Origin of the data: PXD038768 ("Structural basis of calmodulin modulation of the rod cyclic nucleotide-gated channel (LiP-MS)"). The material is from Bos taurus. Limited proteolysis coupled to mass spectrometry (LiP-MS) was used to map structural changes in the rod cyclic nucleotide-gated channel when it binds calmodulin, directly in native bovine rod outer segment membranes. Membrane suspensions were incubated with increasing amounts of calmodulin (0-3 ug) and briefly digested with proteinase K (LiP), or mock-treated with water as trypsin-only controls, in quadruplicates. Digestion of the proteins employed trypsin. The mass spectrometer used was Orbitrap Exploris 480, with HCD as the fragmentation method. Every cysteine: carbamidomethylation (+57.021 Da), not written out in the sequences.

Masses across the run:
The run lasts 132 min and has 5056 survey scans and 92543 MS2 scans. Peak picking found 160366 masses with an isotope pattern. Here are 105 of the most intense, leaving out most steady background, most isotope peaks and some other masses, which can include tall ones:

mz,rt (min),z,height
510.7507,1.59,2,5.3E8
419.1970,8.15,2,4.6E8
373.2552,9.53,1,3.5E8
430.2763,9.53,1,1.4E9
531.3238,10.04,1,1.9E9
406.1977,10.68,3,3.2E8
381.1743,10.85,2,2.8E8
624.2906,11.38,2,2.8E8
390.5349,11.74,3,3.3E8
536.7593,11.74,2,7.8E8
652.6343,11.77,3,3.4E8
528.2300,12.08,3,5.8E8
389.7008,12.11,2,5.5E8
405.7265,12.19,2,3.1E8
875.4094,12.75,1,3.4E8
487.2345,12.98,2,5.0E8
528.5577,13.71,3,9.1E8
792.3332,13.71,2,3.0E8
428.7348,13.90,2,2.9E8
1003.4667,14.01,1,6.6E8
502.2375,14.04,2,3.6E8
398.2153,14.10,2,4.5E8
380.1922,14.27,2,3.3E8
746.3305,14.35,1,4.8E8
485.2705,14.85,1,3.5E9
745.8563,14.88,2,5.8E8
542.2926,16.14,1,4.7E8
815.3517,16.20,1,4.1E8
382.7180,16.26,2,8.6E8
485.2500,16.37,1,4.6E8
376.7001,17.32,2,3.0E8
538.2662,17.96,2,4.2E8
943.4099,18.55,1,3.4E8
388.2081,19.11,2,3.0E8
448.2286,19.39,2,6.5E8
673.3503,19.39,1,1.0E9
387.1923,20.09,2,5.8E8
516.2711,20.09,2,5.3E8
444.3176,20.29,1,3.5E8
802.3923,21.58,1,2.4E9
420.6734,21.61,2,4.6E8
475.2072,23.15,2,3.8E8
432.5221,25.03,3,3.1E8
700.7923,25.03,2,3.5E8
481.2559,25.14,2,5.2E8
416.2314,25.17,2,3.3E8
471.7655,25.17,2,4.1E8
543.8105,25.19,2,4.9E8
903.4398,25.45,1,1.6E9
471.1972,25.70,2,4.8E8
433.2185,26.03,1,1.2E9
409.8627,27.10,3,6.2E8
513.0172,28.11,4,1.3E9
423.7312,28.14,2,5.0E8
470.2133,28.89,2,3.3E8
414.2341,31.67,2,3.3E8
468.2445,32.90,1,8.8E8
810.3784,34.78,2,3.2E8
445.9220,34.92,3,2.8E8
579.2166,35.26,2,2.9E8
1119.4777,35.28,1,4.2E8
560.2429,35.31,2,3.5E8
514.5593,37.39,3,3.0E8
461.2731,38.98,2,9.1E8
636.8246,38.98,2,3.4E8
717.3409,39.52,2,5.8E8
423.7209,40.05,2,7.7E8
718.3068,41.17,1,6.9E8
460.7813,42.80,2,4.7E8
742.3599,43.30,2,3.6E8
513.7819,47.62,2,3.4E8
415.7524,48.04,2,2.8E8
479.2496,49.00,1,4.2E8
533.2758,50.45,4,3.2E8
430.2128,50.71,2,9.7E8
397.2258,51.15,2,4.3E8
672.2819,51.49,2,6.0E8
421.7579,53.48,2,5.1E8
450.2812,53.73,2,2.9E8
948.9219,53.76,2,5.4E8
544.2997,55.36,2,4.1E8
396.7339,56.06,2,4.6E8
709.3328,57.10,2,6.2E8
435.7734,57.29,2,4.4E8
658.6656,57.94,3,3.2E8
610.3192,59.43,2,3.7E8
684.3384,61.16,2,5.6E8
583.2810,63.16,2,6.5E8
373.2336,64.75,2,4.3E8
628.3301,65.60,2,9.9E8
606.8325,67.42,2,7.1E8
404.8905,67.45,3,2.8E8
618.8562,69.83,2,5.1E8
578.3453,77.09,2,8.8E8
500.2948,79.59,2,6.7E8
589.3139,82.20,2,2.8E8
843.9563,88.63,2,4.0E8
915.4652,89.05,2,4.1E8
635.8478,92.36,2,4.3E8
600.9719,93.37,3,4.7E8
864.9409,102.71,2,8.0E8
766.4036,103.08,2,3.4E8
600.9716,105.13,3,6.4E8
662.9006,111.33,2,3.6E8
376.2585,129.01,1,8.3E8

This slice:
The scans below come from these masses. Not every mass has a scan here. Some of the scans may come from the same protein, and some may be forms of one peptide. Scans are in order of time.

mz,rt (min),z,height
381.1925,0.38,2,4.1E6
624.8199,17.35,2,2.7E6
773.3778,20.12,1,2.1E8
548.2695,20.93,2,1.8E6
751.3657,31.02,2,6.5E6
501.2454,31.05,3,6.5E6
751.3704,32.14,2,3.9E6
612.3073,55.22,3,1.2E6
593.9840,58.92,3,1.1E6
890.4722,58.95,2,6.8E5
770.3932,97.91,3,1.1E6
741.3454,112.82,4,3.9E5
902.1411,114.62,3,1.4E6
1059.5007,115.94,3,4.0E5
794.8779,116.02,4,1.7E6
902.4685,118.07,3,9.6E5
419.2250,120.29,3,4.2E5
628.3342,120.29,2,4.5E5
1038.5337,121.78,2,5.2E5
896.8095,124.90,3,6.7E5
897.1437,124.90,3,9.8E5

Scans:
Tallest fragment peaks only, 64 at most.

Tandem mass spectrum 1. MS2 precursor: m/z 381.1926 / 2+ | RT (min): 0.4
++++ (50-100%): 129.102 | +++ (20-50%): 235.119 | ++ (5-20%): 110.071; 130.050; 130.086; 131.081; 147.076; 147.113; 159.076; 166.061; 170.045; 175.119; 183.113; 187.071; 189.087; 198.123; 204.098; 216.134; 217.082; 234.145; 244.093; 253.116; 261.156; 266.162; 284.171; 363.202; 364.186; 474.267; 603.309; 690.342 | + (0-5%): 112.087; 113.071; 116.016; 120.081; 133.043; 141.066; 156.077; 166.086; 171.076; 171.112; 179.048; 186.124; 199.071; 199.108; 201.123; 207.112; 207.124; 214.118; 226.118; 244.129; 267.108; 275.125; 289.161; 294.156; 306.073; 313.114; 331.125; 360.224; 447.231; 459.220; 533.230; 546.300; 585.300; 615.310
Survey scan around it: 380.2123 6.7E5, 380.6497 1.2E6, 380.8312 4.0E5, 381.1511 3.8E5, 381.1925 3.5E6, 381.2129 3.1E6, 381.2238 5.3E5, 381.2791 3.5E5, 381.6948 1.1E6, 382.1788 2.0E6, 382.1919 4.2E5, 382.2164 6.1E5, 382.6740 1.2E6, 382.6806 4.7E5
Candidate sequences: unidentified

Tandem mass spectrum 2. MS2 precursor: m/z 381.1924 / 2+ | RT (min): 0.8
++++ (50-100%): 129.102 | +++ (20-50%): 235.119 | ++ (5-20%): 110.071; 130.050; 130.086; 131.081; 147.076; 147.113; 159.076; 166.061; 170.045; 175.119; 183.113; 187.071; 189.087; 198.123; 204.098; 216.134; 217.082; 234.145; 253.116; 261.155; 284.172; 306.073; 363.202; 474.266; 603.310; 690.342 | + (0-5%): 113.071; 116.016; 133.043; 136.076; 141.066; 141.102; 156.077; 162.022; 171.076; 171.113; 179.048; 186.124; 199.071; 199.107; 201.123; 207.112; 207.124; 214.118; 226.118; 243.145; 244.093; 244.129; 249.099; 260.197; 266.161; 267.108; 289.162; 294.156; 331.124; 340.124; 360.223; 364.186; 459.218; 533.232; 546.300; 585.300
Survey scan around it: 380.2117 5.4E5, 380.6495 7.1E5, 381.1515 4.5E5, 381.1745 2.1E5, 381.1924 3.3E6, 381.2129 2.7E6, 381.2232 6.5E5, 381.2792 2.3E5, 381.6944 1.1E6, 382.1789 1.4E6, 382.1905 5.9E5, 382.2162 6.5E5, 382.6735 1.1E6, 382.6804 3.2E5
Candidate sequences: no peptide assigned

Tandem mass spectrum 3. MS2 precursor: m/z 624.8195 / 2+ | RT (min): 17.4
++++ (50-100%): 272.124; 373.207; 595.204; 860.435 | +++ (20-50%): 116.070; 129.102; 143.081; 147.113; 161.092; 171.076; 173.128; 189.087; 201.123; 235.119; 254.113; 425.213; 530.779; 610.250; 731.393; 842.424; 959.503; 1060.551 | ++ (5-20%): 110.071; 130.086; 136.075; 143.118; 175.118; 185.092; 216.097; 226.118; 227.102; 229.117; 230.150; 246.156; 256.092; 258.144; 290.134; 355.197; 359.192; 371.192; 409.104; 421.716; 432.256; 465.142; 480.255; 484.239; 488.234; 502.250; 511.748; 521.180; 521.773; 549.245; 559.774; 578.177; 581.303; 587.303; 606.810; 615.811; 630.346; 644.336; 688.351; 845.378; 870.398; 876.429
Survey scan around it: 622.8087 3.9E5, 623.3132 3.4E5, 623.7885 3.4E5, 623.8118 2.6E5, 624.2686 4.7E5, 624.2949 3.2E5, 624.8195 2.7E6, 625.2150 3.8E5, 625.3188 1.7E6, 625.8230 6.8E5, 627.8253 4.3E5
Candidate sequences:
- STTVETKEPEK - 0.99
Protein: Rab GDP dissociation inhibitor beta (GDI2, P50397)
Fragment matches:
129.102: y1-H2O
130.086: y1-NH3
147.113: y1
161.092: a2
171.076: b2-H2O
173.128: int(TV-CO)
189.087: b2
201.123: int(TV)
227.102: int(EP)
229.117: int(VE)
230.150: int(TK)
258.144: y2-H2O
272.124: b3-H2O
290.134: b3
355.197: y3-H2O
359.192: int(ETK)
371.192: b4-H2O
373.207: y3
421.716: y7-H2O²⁺
480.255: y8²⁺
484.239: y4-H2O
488.234: int(ETKE)
502.250: y4
521.773: y9-H2O²⁺
530.779: y9²⁺
581.303: y10²⁺
615.811: parent-H2O²⁺
630.346: y5
731.393: y6
842.424: y7-H2O
860.435: y7
876.429: b8
959.503: y8
1060.551: y9

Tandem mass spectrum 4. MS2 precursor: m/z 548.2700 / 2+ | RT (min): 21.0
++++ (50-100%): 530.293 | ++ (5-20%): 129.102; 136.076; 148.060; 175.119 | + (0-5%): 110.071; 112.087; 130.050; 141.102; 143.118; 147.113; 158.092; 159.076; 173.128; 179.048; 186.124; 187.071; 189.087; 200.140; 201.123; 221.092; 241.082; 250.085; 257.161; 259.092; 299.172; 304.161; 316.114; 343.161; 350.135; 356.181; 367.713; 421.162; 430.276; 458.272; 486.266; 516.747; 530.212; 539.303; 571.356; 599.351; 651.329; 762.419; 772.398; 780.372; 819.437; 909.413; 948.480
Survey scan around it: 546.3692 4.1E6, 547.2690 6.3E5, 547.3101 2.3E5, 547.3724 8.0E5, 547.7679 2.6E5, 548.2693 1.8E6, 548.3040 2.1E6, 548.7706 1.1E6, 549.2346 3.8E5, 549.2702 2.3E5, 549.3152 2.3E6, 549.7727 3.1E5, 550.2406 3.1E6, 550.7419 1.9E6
Candidate sequences:
- KKNDIYGEE - 0.99
Protein: Rab GDP dissociation inhibitor beta (GDI2, P50397)
Fragment matches:
130.050: y1-H2O
136.076: immonium Y
148.060: y1
259.092: y2-H2O
316.114: y3-H2O
458.272: a4
486.266: b4
571.356: a5
599.351: b5
762.419: b6
819.437: b7
948.480: b8

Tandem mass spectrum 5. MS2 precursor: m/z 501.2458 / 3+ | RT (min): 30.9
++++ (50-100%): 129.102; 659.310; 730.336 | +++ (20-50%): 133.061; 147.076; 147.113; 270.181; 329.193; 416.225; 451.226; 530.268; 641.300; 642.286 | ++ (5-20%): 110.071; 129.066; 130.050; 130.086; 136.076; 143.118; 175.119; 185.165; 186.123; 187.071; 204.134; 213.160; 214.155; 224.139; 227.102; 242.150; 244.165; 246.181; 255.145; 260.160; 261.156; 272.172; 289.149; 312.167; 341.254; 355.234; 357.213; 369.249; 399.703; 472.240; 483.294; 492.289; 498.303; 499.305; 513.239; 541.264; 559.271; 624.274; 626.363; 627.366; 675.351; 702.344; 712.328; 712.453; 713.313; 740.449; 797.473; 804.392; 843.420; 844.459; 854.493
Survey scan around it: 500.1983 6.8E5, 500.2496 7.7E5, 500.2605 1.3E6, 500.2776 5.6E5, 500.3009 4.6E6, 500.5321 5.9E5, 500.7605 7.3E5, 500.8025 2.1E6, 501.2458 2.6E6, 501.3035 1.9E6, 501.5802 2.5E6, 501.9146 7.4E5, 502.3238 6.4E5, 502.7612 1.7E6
Candidate sequences:
- KLDDSNGIENSGPR - 0.99
Protein: Embigin (EMB, A0AAA9SGX1)
Fragment matches:
175.119: y1
255.145: y2-NH3
272.172: y2
312.167: y3-NH3
329.193: y3
357.213: b3
416.225: y4
472.240: b4
513.239: y5-NH3
530.268: y5
541.264: b5-H2O
559.271: b5
641.300: y6-H2O
642.286: y6-NH3
659.310: y6
702.344: a7
712.328: b7-H2O
713.313: b7-NH3
730.336: b7
843.420: b8

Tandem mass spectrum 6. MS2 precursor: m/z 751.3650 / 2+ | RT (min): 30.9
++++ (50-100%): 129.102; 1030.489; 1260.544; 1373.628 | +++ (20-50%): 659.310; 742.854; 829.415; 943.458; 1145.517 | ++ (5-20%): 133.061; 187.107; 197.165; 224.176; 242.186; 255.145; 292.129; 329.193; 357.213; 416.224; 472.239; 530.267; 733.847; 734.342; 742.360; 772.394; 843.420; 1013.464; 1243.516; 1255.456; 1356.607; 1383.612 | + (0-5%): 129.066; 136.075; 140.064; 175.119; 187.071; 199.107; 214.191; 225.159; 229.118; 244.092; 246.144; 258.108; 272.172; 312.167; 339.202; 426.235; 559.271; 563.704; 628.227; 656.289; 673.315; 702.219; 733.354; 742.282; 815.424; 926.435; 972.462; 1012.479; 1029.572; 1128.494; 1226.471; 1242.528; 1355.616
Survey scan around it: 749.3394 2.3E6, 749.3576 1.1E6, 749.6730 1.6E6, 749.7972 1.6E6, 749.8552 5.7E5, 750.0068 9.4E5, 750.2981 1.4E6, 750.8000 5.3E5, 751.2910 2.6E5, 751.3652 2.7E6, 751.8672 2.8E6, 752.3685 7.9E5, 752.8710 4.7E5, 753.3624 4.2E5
Same neutral mass as scan 5, in a different charge state and at about the same time. The peaks in common include scan 5's b5, b8, y1, y2, y3, y4, y5 and y6.
Candidate sequences:
- KLDDSNGIENSGPR - 0.99
Protein: Embigin (EMB, A0AAA9SGX1)
Fragment matches:
175.119: y1
214.191: a2
224.176: b2-H2O
225.159: b2-NH3
229.118: int(LD)
242.186: b2
244.092: int(EN)
255.145: y2-NH3
272.172: y2
312.167: y3-NH3
329.193: y3
339.202: b3-H2O
357.213: b3
416.224: y4
472.239: b4
530.267: y5
559.271: b5
656.289: b6-NH3
659.310: y6
673.315: b6
742.360: parent-H2O²⁺
742.854: parent-NH3²⁺
772.394: y7
815.424: a8
829.415: y8
843.420: b8
926.435: y9-NH3
943.458: y9
972.462: b9
1012.479: y10-H2O
1013.464: y10-NH3
1030.489: y10
1128.494: y11-NH3
1145.517: y11
1242.528: y12-H2O
1243.516: y12-NH3
1260.544: y12
1355.616: y13-H2O
1356.607: y13-NH3
1373.628: y13

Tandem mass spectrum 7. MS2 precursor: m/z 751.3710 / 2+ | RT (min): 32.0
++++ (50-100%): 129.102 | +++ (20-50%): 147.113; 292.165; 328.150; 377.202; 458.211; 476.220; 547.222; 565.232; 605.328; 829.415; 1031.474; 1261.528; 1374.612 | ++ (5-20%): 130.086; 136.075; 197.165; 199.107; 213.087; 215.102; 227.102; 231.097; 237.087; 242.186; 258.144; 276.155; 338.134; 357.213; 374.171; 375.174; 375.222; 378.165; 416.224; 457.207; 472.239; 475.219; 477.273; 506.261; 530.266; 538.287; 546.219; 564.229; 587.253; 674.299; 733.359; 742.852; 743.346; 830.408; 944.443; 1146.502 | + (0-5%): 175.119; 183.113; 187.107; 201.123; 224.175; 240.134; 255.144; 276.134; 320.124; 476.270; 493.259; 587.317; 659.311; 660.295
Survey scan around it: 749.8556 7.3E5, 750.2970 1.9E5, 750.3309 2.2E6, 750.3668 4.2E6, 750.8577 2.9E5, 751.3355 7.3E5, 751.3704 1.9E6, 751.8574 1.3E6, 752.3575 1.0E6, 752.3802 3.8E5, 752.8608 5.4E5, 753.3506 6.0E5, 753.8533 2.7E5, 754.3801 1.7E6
The same neutral mass as scan 5, in a different charge state. Recurring here: scan 5's b3, b4, y1, y4, y5 and y6.
Candidate sequences:
- KLDDSNGIENSGPR - 0.90
Protein: Embigin (EMB, A0AAA9SGX1)
Fragment matches:
175.119: y1
224.175: b2-H2O
242.186: b2
255.144: y2-NH3
357.213: b3
416.224: y4
472.239: b4
530.266: y5
659.311: y6
742.852: parent-NH3²⁺
829.415: y8

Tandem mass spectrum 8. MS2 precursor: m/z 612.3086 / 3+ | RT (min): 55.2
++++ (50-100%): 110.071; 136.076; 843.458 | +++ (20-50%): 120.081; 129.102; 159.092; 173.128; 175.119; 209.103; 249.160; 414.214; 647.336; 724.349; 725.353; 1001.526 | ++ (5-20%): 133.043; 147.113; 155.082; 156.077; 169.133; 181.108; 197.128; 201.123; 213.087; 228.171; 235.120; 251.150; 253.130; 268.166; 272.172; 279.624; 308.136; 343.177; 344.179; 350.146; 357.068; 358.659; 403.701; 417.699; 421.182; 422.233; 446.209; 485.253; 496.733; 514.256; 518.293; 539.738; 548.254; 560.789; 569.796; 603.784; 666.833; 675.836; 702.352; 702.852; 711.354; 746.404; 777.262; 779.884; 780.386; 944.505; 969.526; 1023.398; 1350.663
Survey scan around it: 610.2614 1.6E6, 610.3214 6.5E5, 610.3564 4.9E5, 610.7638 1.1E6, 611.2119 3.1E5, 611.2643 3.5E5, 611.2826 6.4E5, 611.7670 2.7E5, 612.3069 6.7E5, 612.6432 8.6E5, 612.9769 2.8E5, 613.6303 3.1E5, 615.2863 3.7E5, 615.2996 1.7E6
Candidate sequences:
- YLHAPDHGTPVEETLR - 0.99
Protein: Aldo-keto reductase family 7 member A2 (AKR7A2, A0AAA9S338)
Fragment matches:
110.071: immonium H
136.076: immonium Y
169.133: int(PV-CO)
175.119: y1
181.108: int(HA-CO)
197.128: int(PV)
209.103: int(HA)
213.087: int(PD)
249.160: a2
251.150: int(LH)
344.179: int(ETL)
350.146: int(PDH)
414.214: b3
417.699: b7²⁺
421.182: int(HAPD)
422.233: y7²⁺
446.209: b8²⁺
485.253: b4
496.733: b9²⁺
518.293: y4
560.789: y10-H2O²⁺
569.796: y10²⁺
647.336: y5
666.833: y12-H2O²⁺
675.836: y12²⁺
702.352: y13-H2O²⁺
702.852: y13-H2O²⁺ M+1
711.354: y13²⁺
746.404: y6
779.884: y14²⁺
780.386: y14²⁺ M+1
843.458: y7
944.505: y8
1001.526: y9
1350.663: y12

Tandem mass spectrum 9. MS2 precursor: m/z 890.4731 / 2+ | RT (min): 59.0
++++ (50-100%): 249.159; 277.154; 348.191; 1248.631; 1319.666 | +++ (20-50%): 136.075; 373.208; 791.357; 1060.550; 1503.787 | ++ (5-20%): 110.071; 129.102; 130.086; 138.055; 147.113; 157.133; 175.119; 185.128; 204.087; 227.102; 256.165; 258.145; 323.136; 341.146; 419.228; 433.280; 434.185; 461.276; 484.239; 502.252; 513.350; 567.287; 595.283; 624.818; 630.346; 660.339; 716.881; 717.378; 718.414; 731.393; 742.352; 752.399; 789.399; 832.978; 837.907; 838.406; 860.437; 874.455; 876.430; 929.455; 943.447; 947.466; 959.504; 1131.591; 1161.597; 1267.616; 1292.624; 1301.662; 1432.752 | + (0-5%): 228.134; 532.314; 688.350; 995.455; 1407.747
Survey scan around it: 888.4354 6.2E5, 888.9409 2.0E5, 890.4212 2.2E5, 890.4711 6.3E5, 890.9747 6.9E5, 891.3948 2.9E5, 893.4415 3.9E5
Against scan 3, the neutral mass is about 531.31 Da heavier. Shared peaks include scan 3's y1, y3, y4, y5, y6, y7, y8 and y9. Shifted by that mass: scan 3's b8 to 1407.747 (b13 here).
Candidate sequences:
- YIAIASTTVETKEPEK - 0.99
Protein: Rab GDP dissociation inhibitor beta (GDI2, P50397)
Fragment matches:
129.102: y1-H2O
130.086: y1-NH3
136.075: immonium Y
147.113: y1
157.133: int(IA-CO)
185.128: int(IA)
227.102: int(EP)
249.159: a2
256.165: int(AIA)
258.145: y2-H2O
277.154: b2
348.191: b3
373.208: y3
433.280: a4
461.276: b4
484.239: y4-H2O
502.252: y4
532.314: b5
624.818: y11²⁺
630.346: y5
660.339: y12²⁺
716.881: y13²⁺
717.378: y13²⁺ M+1
731.393: y6
752.399: y14²⁺
860.437: y7
959.504: y8
1060.550: y9
1161.597: y10
1248.631: y11
1301.662: y12-H2O
1319.666: y12
1407.747: b13
1432.752: y13
1503.787: y14

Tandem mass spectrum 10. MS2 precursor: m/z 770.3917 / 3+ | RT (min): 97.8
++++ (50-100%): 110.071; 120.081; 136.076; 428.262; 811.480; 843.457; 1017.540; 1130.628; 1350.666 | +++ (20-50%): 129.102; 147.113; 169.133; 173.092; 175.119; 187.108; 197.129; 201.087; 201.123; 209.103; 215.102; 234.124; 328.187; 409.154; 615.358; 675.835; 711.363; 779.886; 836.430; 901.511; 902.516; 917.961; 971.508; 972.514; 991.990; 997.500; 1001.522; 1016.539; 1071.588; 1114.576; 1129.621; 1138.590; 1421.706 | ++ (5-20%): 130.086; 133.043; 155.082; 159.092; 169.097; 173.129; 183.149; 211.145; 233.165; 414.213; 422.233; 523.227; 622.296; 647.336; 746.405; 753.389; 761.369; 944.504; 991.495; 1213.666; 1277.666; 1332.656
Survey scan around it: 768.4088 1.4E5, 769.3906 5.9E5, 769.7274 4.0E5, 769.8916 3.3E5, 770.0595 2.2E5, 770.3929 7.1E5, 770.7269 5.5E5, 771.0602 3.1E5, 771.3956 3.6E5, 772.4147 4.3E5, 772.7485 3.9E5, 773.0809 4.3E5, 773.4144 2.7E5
Compared with scan 8, the neutral mass is about 474.25 Da heavier. The peaks in common include scan 8's y7, y7²⁺, y8, y9, y12, y12²⁺, y13²⁺ and y14²⁺.
Candidate sequences:
- VDLFYLHAPDHGTPVEETLR - 0.99
Protein: Aldo-keto reductase family 7 member A2 (AKR7A2, A0AAA9S338)
Fragment matches:
110.071: immonium H
120.081: immonium F
136.076: immonium Y
169.097: int(AP)
169.133: int(PV-CO)
175.119: y1
187.108: a2
197.129: int(PV)
209.103: int(HA)
215.102: b2
328.187: b3
414.213: int(YLH)
422.233: y7²⁺
647.336: y5
675.835: y12²⁺
711.363: y13²⁺
746.405: y6
779.886: y14²⁺
836.430: y15²⁺
843.457: y7
917.961: y16²⁺
944.504: y8
991.495: y17²⁺
991.990: y17²⁺ M+1
1001.522: y9
1138.590: y10
1332.656: y12-H2O
1350.666: y12
1421.706: y13

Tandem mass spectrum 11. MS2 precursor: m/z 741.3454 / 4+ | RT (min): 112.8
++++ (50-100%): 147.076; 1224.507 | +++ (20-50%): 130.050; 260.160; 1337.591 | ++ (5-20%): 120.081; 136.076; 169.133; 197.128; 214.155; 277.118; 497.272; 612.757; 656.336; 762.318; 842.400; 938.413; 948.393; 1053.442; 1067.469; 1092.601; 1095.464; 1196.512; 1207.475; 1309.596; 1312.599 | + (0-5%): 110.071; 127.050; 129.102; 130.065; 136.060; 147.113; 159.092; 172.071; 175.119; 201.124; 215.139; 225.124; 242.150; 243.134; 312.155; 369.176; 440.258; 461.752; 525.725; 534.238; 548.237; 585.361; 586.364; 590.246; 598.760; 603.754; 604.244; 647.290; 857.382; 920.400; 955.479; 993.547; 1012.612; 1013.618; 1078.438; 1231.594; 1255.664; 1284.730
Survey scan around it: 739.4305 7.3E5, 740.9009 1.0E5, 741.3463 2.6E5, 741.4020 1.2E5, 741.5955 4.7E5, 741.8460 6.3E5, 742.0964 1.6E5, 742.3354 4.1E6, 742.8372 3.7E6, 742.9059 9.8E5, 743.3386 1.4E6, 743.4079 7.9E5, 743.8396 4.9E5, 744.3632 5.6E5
Candidate sequences:
- QLSEDDQGTYLCHAIFELGESEGHVK - 0.90
Protein: Embigin (EMB, A0AAA9SGX1)
Fragment matches:
110.071: immonium H
120.081: immonium F
129.102: y1-H2O
136.076: immonium Y
147.113: y1
214.155: a2
225.124: b2-NH3
242.150: b2
312.155: b3-NH3
440.258: y4
656.336: y6
842.400: y8
857.382: b15-H2O²⁺
955.479: y9
1231.594: y11

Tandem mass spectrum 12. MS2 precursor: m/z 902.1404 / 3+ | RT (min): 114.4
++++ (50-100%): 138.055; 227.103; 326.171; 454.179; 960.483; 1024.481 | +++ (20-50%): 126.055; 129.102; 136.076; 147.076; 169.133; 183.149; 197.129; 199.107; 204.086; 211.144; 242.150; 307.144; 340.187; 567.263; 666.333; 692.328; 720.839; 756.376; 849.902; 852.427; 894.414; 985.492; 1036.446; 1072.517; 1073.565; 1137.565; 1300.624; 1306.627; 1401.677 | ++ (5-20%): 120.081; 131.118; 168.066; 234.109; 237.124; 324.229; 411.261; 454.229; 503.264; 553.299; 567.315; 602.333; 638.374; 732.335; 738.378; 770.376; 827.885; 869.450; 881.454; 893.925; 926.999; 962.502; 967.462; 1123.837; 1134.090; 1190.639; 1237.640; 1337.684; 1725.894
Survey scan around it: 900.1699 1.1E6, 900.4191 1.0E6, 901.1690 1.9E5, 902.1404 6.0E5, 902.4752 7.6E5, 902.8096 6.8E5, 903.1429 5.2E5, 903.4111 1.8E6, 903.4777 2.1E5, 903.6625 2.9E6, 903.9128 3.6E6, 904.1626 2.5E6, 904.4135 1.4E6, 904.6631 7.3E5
Candidate sequences:
- VPEINGQNKPLITYLGDSVVLM(ox)CK - 0.99
Protein: Embigin (EMB, A0AAA9SGX1)
Fragment matches:
129.102: y1-H2O
136.076: immonium Y
169.133: a2
197.129: b2
307.144: y2
324.229: int(PLI)
326.171: b3
340.187: int(PEI)
454.179: y3
454.229: int(PEIN)
503.264: y4-CH4SO
553.299: b5
567.263: y4
602.333: y5-CH4SO
666.333: y5
738.378: b7
852.427: b8
926.999: b17²⁺
960.483: y9-CH4SO
962.502: b9-H2O
967.462: y8
1024.481: y9
1073.565: y10-CH4SO
1137.565: y10
1300.624: y11
1337.684: y12-CH4SO
1401.677: y12

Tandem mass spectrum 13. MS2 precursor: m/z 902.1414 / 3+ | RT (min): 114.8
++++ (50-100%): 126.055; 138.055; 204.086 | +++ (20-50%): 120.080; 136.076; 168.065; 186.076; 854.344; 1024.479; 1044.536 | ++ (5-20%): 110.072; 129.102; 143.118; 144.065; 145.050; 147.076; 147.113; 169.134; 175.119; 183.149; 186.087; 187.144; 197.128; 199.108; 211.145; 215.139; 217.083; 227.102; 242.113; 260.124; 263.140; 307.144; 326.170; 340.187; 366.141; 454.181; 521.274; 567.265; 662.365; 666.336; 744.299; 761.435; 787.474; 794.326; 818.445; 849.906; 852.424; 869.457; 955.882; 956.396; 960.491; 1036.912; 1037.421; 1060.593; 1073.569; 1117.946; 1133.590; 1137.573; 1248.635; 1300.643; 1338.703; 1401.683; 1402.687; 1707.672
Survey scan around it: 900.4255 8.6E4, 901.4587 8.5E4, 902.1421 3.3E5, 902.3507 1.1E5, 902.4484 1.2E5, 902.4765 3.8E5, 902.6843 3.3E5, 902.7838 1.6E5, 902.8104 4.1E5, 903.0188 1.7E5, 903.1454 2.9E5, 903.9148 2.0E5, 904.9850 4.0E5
Same precursor as scan 12 and at about the same time. The peaks in common include that scan's y2, y3, y4, y5, y9, y10, y11 and y12.
Candidate sequences:
- VPEINGQNKPLITYLGDSVVLM(ox)CK - 0.99
Protein: Embigin (EMB, A0AAA9SGX1)
Fragment matches:
129.102: y1-H2O
136.076: immonium Y
147.113: y1
169.134: a2
197.128: b2
307.144: y2
326.170: b3
454.181: y3
567.265: y4
666.336: y5
852.424: b8
960.491: y9-CH4SO
1024.479: y9
1060.593: b20-H2O²⁺
1073.569: y10-CH4SO
1133.590: y20²⁺
1137.573: y10
1300.643: y11
1401.683: y12
1402.687: y12 M+1

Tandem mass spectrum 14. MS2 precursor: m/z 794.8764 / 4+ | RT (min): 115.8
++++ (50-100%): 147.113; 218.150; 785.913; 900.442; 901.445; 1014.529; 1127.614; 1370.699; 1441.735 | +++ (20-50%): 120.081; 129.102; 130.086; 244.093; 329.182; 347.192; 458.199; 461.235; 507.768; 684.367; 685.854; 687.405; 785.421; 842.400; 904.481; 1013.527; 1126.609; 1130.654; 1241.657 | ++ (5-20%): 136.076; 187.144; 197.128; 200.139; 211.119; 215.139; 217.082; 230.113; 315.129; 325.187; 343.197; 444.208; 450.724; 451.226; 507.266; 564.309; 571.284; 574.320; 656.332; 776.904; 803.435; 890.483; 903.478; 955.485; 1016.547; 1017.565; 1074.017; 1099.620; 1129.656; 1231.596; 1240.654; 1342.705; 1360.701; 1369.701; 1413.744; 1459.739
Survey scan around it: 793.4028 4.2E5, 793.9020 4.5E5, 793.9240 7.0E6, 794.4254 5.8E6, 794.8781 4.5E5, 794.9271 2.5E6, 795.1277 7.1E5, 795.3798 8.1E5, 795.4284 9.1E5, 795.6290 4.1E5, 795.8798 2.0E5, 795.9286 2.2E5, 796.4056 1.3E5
Against scan 11, this peptide measures about 214.12 Da heavier. Shared peaks include that scan's y1, y6, y8, y9 and y11.
Candidate sequences:
- ITQLSEDDQGTYLCHAIFELGESEGHVK - 0.90
Protein: Embigin (EMB, A0AAA9SGX1)
Fragment matches:
120.081: immonium F
129.102: y1-H2O
130.086: y1-NH3
136.076: immonium Y
147.113: y1
187.144: a2
197.128: b2-H2O
215.139: b2
325.187: b3-H2O
343.197: b3
656.332: y6
842.400: y8
955.485: y9
1074.017: y19²⁺
1231.596: y11

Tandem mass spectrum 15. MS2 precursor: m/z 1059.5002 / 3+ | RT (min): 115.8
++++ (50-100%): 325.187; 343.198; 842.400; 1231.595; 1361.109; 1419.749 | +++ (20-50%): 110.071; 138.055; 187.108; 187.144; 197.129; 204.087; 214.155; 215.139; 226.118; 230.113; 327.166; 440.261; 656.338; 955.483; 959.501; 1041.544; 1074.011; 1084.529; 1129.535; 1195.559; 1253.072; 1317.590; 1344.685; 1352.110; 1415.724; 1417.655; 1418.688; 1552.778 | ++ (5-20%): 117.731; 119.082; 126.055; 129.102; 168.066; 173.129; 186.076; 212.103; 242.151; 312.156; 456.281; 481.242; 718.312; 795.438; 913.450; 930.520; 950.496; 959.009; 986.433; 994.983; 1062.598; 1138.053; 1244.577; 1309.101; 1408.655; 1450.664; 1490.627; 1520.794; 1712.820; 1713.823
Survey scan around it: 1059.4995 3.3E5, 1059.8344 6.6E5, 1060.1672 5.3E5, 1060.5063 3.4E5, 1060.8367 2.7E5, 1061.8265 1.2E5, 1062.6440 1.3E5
Same neutral mass as scan 14, in a different charge state and at about the same time. The peaks in common include scan 14's b2, b3, y6, y8, y9, y11 and y19²⁺.
Candidate sequences:
- ITQLSEDDQGTYLCHAIFELGESEGHVK - 0.99
Protein: Embigin (EMB, A0AAA9SGX1)
Fragment matches:
110.071: immonium H
129.102: y1-H2O
187.144: a2
197.129: b2-H2O
212.103: int(TQ-H2O)
214.155: int(QL-CO)
215.139: b2
230.113: int(TQ)
242.151: int(QL)
325.187: b3-H2O
343.198: b3
440.261: y4
456.281: b4
656.338: y6
842.400: y8
913.450: y16²⁺
955.483: y9
994.983: y17²⁺
1074.011: y19²⁺
1084.529: y10
1129.535: y20-NH3²⁺
1138.053: y20²⁺
1195.559: y21²⁺
1231.595: y11
1253.072: y22²⁺
1317.590: y23²⁺
1344.685: y12
1352.110: y24-H2O²⁺
1361.109: y24²⁺
1408.655: y25-H2O²⁺
1415.724: y13
1417.655: y25²⁺
1552.778: y14
1712.820: y15
1713.823: y15 M+1

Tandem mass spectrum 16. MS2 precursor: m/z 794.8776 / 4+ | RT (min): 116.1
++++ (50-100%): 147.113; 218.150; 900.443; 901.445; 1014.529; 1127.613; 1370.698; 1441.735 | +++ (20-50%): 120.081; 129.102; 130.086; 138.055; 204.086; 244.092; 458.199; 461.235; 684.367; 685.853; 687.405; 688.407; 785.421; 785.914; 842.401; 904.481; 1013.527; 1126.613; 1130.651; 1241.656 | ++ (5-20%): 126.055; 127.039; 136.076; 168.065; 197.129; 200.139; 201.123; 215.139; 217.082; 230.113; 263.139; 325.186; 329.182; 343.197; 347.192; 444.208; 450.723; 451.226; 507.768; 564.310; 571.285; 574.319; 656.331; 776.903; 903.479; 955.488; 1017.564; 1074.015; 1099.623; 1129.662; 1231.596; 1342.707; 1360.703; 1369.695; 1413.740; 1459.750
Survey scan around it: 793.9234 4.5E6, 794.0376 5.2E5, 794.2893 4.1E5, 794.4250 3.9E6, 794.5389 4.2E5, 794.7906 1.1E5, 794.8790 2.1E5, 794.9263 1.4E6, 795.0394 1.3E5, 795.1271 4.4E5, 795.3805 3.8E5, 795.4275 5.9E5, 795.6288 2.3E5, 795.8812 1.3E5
The same neutral mass as scan 15, in a different charge state and at about the same time. Shared peaks include that scan's b2, b3, y6, y8, y9, y11 and y19²⁺.
Candidate sequences:
- ITQLSEDDQGTYLCHAIFELGESEGHVK - 0.90
Protein: Embigin (EMB, A0AAA9SGX1)
Fragment matches:
120.081: immonium F
129.102: y1-H2O
130.086: y1-NH3
136.076: immonium Y
147.113: y1
197.129: b2-H2O
215.139: b2
325.186: b3-H2O
343.197: b3
656.331: y6
842.401: y8
955.488: y9
1074.015: y19²⁺
1231.596: y11

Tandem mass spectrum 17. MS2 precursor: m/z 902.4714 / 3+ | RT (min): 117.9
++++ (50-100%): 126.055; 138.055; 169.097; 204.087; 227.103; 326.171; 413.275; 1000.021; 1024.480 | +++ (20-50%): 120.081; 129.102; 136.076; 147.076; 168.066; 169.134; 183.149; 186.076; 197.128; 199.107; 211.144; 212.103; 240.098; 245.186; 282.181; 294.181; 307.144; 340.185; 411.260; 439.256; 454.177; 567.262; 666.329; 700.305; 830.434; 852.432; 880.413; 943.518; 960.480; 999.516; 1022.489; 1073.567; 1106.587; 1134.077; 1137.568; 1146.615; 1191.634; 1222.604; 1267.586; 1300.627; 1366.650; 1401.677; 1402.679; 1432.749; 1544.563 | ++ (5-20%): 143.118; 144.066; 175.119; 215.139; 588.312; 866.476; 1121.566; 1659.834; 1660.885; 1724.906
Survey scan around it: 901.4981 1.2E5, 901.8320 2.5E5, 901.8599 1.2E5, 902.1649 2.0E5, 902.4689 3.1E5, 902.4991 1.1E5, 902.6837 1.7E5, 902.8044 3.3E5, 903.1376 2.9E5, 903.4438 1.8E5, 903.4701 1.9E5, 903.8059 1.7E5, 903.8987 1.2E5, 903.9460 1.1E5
Relative to scan 13, the neutral mass is about 0.99 Da heavier. Recurring here: scan 13's y2, y3, y4, y5, y9, y10, y11 and y12. Moved by the same mass, divided by the ion's charge: that scan's y20²⁺ to 1134.077.
Candidate sequences:
- VPEIN(deam)GQNKPLITYLGDSVVLM(ox)CK - 0.80
- VPEINGQN(deam)KPLITYLGDSVVLM(ox)CK - 0.15
Localization is not certain.
Protein: Embigin (EMB, A0AAA9SGX1)
Fragment matches, assuming the first:
129.102: y1-H2O
136.076: immonium Y
169.134: a2
197.128: b2
307.144: y2
326.171: b3
340.185: int(PEI)
411.260: a4
439.256: b4
454.177: y3
567.262: y4
666.329: y5
852.432: y7
960.480: y9-CH4SO
1024.480: y9
1073.567: y10-CH4SO
1134.077: y20²⁺
1137.568: y10
1191.634: b11
1300.627: y11
1401.677: y12
1402.679: y12 M+1
1724.906: y15

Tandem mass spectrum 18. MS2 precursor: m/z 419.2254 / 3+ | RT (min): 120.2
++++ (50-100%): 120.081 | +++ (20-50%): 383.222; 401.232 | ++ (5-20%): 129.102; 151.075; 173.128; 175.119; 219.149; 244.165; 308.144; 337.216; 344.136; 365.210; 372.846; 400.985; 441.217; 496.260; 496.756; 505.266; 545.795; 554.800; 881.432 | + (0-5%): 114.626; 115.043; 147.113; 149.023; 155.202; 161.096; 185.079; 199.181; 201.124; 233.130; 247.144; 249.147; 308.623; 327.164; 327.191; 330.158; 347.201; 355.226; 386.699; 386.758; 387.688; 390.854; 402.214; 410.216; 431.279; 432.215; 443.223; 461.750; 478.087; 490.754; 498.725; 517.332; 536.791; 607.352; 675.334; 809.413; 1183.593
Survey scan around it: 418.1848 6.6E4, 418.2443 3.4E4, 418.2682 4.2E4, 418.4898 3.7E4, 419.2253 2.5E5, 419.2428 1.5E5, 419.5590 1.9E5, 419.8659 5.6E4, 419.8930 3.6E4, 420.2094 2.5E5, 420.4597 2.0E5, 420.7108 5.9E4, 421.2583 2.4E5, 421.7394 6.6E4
Candidate sequences:
- FVSISDLLVPK with a calcium ion in place of two protons (+37.947 Da) (unlocalised) - 0.90
Protein: Rab GDP dissociation inhibitor beta (GDI2, P50397)
Fragment matches:
120.081: immonium F
129.102: y1-H2O
147.113: y1
173.128: int(SI-CO)
201.124: int(SI)
219.149: a2
244.165: y2
247.144: b2
461.750: y8²⁺
496.260: y9-H2O²⁺
496.756: y9-NH3²⁺
505.266: y9²⁺
545.795: y10-H2O²⁺
554.800: y10²⁺
809.413: y7

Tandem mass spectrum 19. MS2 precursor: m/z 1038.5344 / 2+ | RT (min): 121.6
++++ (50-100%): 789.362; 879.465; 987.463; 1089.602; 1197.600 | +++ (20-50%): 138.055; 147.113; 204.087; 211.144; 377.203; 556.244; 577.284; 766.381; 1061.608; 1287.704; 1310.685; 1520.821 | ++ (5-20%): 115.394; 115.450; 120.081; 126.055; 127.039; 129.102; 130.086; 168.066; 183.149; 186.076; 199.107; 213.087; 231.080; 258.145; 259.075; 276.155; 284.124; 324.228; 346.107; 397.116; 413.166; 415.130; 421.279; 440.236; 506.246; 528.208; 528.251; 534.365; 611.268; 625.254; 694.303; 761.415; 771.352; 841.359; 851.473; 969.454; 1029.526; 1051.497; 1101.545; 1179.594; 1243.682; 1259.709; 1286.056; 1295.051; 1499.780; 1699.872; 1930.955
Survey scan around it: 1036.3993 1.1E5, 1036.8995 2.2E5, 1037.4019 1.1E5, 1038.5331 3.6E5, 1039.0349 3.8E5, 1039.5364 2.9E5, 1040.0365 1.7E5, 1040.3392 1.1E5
Candidate sequences:
- M(ox)E(-h2o)SPIPILPLPTPDAETEK - 0.85
- anything else - 0.15
Protein: Septin-5 (SEPTIN5, Q0VC68)
Fragment matches:
129.102: y1-H2O
130.086: y1-NH3
147.113: y1
183.149: int(PI-CO)
199.107: int(PT)
211.144: int(PI)
213.087: int(PD)
231.080: a2
258.145: y2-H2O
259.075: b2
276.155: y2
284.124: int(PDA)
324.228: int(IPI)
346.107: b3
377.203: y3
413.166: int(PDAE)
421.279: int(PIPI)
506.246: y4
528.251: a5
534.365: int(PIPIL)
556.244: b5
577.284: y5
611.268: int(PTPDAE)
766.381: b7
771.352: y7-H2O
789.362: y7
851.473: a8
879.465: b8
969.454: y9-H2O
987.463: y9
1029.526: parent-H2O²⁺
1061.608: a10
1089.602: b10
1179.594: y11-H2O
1197.600: y11
1259.709: a12
1287.704: b12
1310.685: y12
1499.780: b14
1520.821: y14
1699.872: b16

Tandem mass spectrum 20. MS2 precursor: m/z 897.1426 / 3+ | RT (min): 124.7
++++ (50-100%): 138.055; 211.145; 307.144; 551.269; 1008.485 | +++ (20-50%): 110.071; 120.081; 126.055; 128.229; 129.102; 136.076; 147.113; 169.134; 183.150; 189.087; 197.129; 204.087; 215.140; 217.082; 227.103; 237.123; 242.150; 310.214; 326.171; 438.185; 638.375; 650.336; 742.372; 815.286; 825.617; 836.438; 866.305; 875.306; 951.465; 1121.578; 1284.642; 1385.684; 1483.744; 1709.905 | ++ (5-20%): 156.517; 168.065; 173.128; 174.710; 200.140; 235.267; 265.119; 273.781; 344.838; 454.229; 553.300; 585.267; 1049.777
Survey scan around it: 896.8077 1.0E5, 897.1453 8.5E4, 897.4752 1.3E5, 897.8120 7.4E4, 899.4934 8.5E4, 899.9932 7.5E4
Candidate sequences:
- VPEINGQNKPLITYLGDSVVLMCK picked at isotope +1 - 0.98
Protein: Embigin (EMB, A0AAA9SGX1)
Fragment matches:
129.102: y1-H2O
136.076: immonium Y
147.113: y1
169.134: a2
183.150: int(PL-CO)
197.129: b2
211.145: int(PL)
215.140: int(IT)
227.103: int(PE)
237.123: int(TY-CO)
265.119: int(TY)
307.144: y2
326.171: b3
438.185: y3
454.229: int(PEIN)
551.269: y4
553.300: b5
650.336: y5
836.438: y7
951.465: y8
1008.485: y9
1121.578: y10
1284.642: y11
1385.684: y12

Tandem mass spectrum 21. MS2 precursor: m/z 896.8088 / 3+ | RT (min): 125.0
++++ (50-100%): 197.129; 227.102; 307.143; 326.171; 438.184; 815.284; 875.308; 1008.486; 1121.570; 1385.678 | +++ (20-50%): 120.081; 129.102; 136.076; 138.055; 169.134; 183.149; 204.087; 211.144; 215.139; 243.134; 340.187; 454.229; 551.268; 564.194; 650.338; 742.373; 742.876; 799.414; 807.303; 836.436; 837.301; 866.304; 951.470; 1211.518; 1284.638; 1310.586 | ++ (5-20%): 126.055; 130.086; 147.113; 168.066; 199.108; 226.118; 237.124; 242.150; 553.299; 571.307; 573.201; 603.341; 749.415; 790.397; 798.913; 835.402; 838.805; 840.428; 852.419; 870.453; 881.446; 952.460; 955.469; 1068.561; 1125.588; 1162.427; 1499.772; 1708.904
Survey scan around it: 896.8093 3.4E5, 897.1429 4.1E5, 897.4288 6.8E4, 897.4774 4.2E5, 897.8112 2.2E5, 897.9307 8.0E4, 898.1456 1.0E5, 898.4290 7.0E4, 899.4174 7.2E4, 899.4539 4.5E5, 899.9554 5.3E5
Compared with scan 12, this peptide measures about 15.99 Da lighter. Recurring here: scan 12's b2, b3, b5, b8 and y2. Moved by the same mass: scan 12's y3 to 438.184, y4 to 551.268, y5 to 650.338, y8 to 951.470, y9 to 1008.486.
Candidate sequences:
- VPEINGQNKPLITYLGDSVVLMCK - 0.99
Protein: Embigin (EMB, A0AAA9SGX1)
Fragment matches:
129.102: y1-H2O
130.086: y1-NH3
136.076: immonium Y
147.113: y1
169.134: a2
183.149: int(PL-CO)
197.129: b2
199.108: int(PE-CO)
211.144: int(PL)
215.139: int(IT)
227.102: int(PE)
243.134: int(EI)
307.143: y2
326.171: b3
340.187: int(PEI)
438.184: y3
454.229: int(PEIN)
551.268: y4
553.299: b5
650.338: y5
835.402: b8-NH3
836.436: y7
852.419: b8
951.470: y8
1008.486: y9
1068.561: y19²⁺
1121.570: y10
1125.588: y20²⁺
1284.638: y11
1385.678: y12
1708.904: y15

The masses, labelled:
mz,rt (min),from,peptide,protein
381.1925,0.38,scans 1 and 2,unknown,-
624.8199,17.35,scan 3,STTVETKEPEK,GDI2
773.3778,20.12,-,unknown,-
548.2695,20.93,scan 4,KKNDIYGEE,GDI2
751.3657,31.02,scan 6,KLDDSNGIENSGPR,EMB
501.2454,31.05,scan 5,KLDDSNGIENSGPR,EMB
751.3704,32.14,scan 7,KLDDSNGIENSGPR,EMB
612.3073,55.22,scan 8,YLHAPDHGTPVEETLR,AKR7A2
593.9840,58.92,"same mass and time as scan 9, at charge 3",YIAIASTTVETKEPEK,GDI2
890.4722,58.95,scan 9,YIAIASTTVETKEPEK,GDI2
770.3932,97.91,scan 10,VDLFYLHAPDHGTPVEETLR,AKR7A2
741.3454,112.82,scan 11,QLSEDDQGTYLCHAIFELGESEGHVK,EMB
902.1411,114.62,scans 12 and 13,VPEINGQNKPLITYLGDSVVLM(ox)CK,EMB
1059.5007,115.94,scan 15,ITQLSEDDQGTYLCHAIFELGESEGHVK,EMB
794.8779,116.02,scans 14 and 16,ITQLSEDDQGTYLCHAIFELGESEGHVK,EMB
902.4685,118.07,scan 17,VPEIN(deam)GQNKPLITYLGDSVVLM(ox)CK (site uncertain),EMB
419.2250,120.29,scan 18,FVSISDLLVPK + a calcium ion in place of two protons (+37.947 Da) (site open),GDI2
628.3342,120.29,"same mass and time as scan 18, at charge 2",FVSISDLLVPK + a calcium ion in place of two protons (+37.947 Da) (site open),GDI2
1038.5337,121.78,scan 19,M(ox)E(-h2o)SPIPILPLPTPDAETEK,SEPTIN5
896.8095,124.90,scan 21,VPEINGQNKPLITYLGDSVVLMCK,EMB
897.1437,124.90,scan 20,VPEINGQNKPLITYLGDSVVLMCK picked at isotope +1,EMB

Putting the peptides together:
- Scans 3, 4, 9 and 18: 4 peptides of Rab GDP dissociation inhibitor beta (GDI2, P50397). These scans cover residues 349-364, 380-390 and 437-445 of its 445 residues.
- Scans 5, 6, 7, 11, 12, 13, 14, 15, 16, 17, 20 and 21: 4 peptides of Embigin (EMB, A0AAA9SGX1). These scans cover residues 247-270, 314-341 and 395-408 of its 417 residues.
- Scans 8 and 10: 2 peptides of Aldo-keto reductase family 7 member A2 (AKR7A2, A0AAA9S338). These scans cover residues 254-273 of its 478 residues.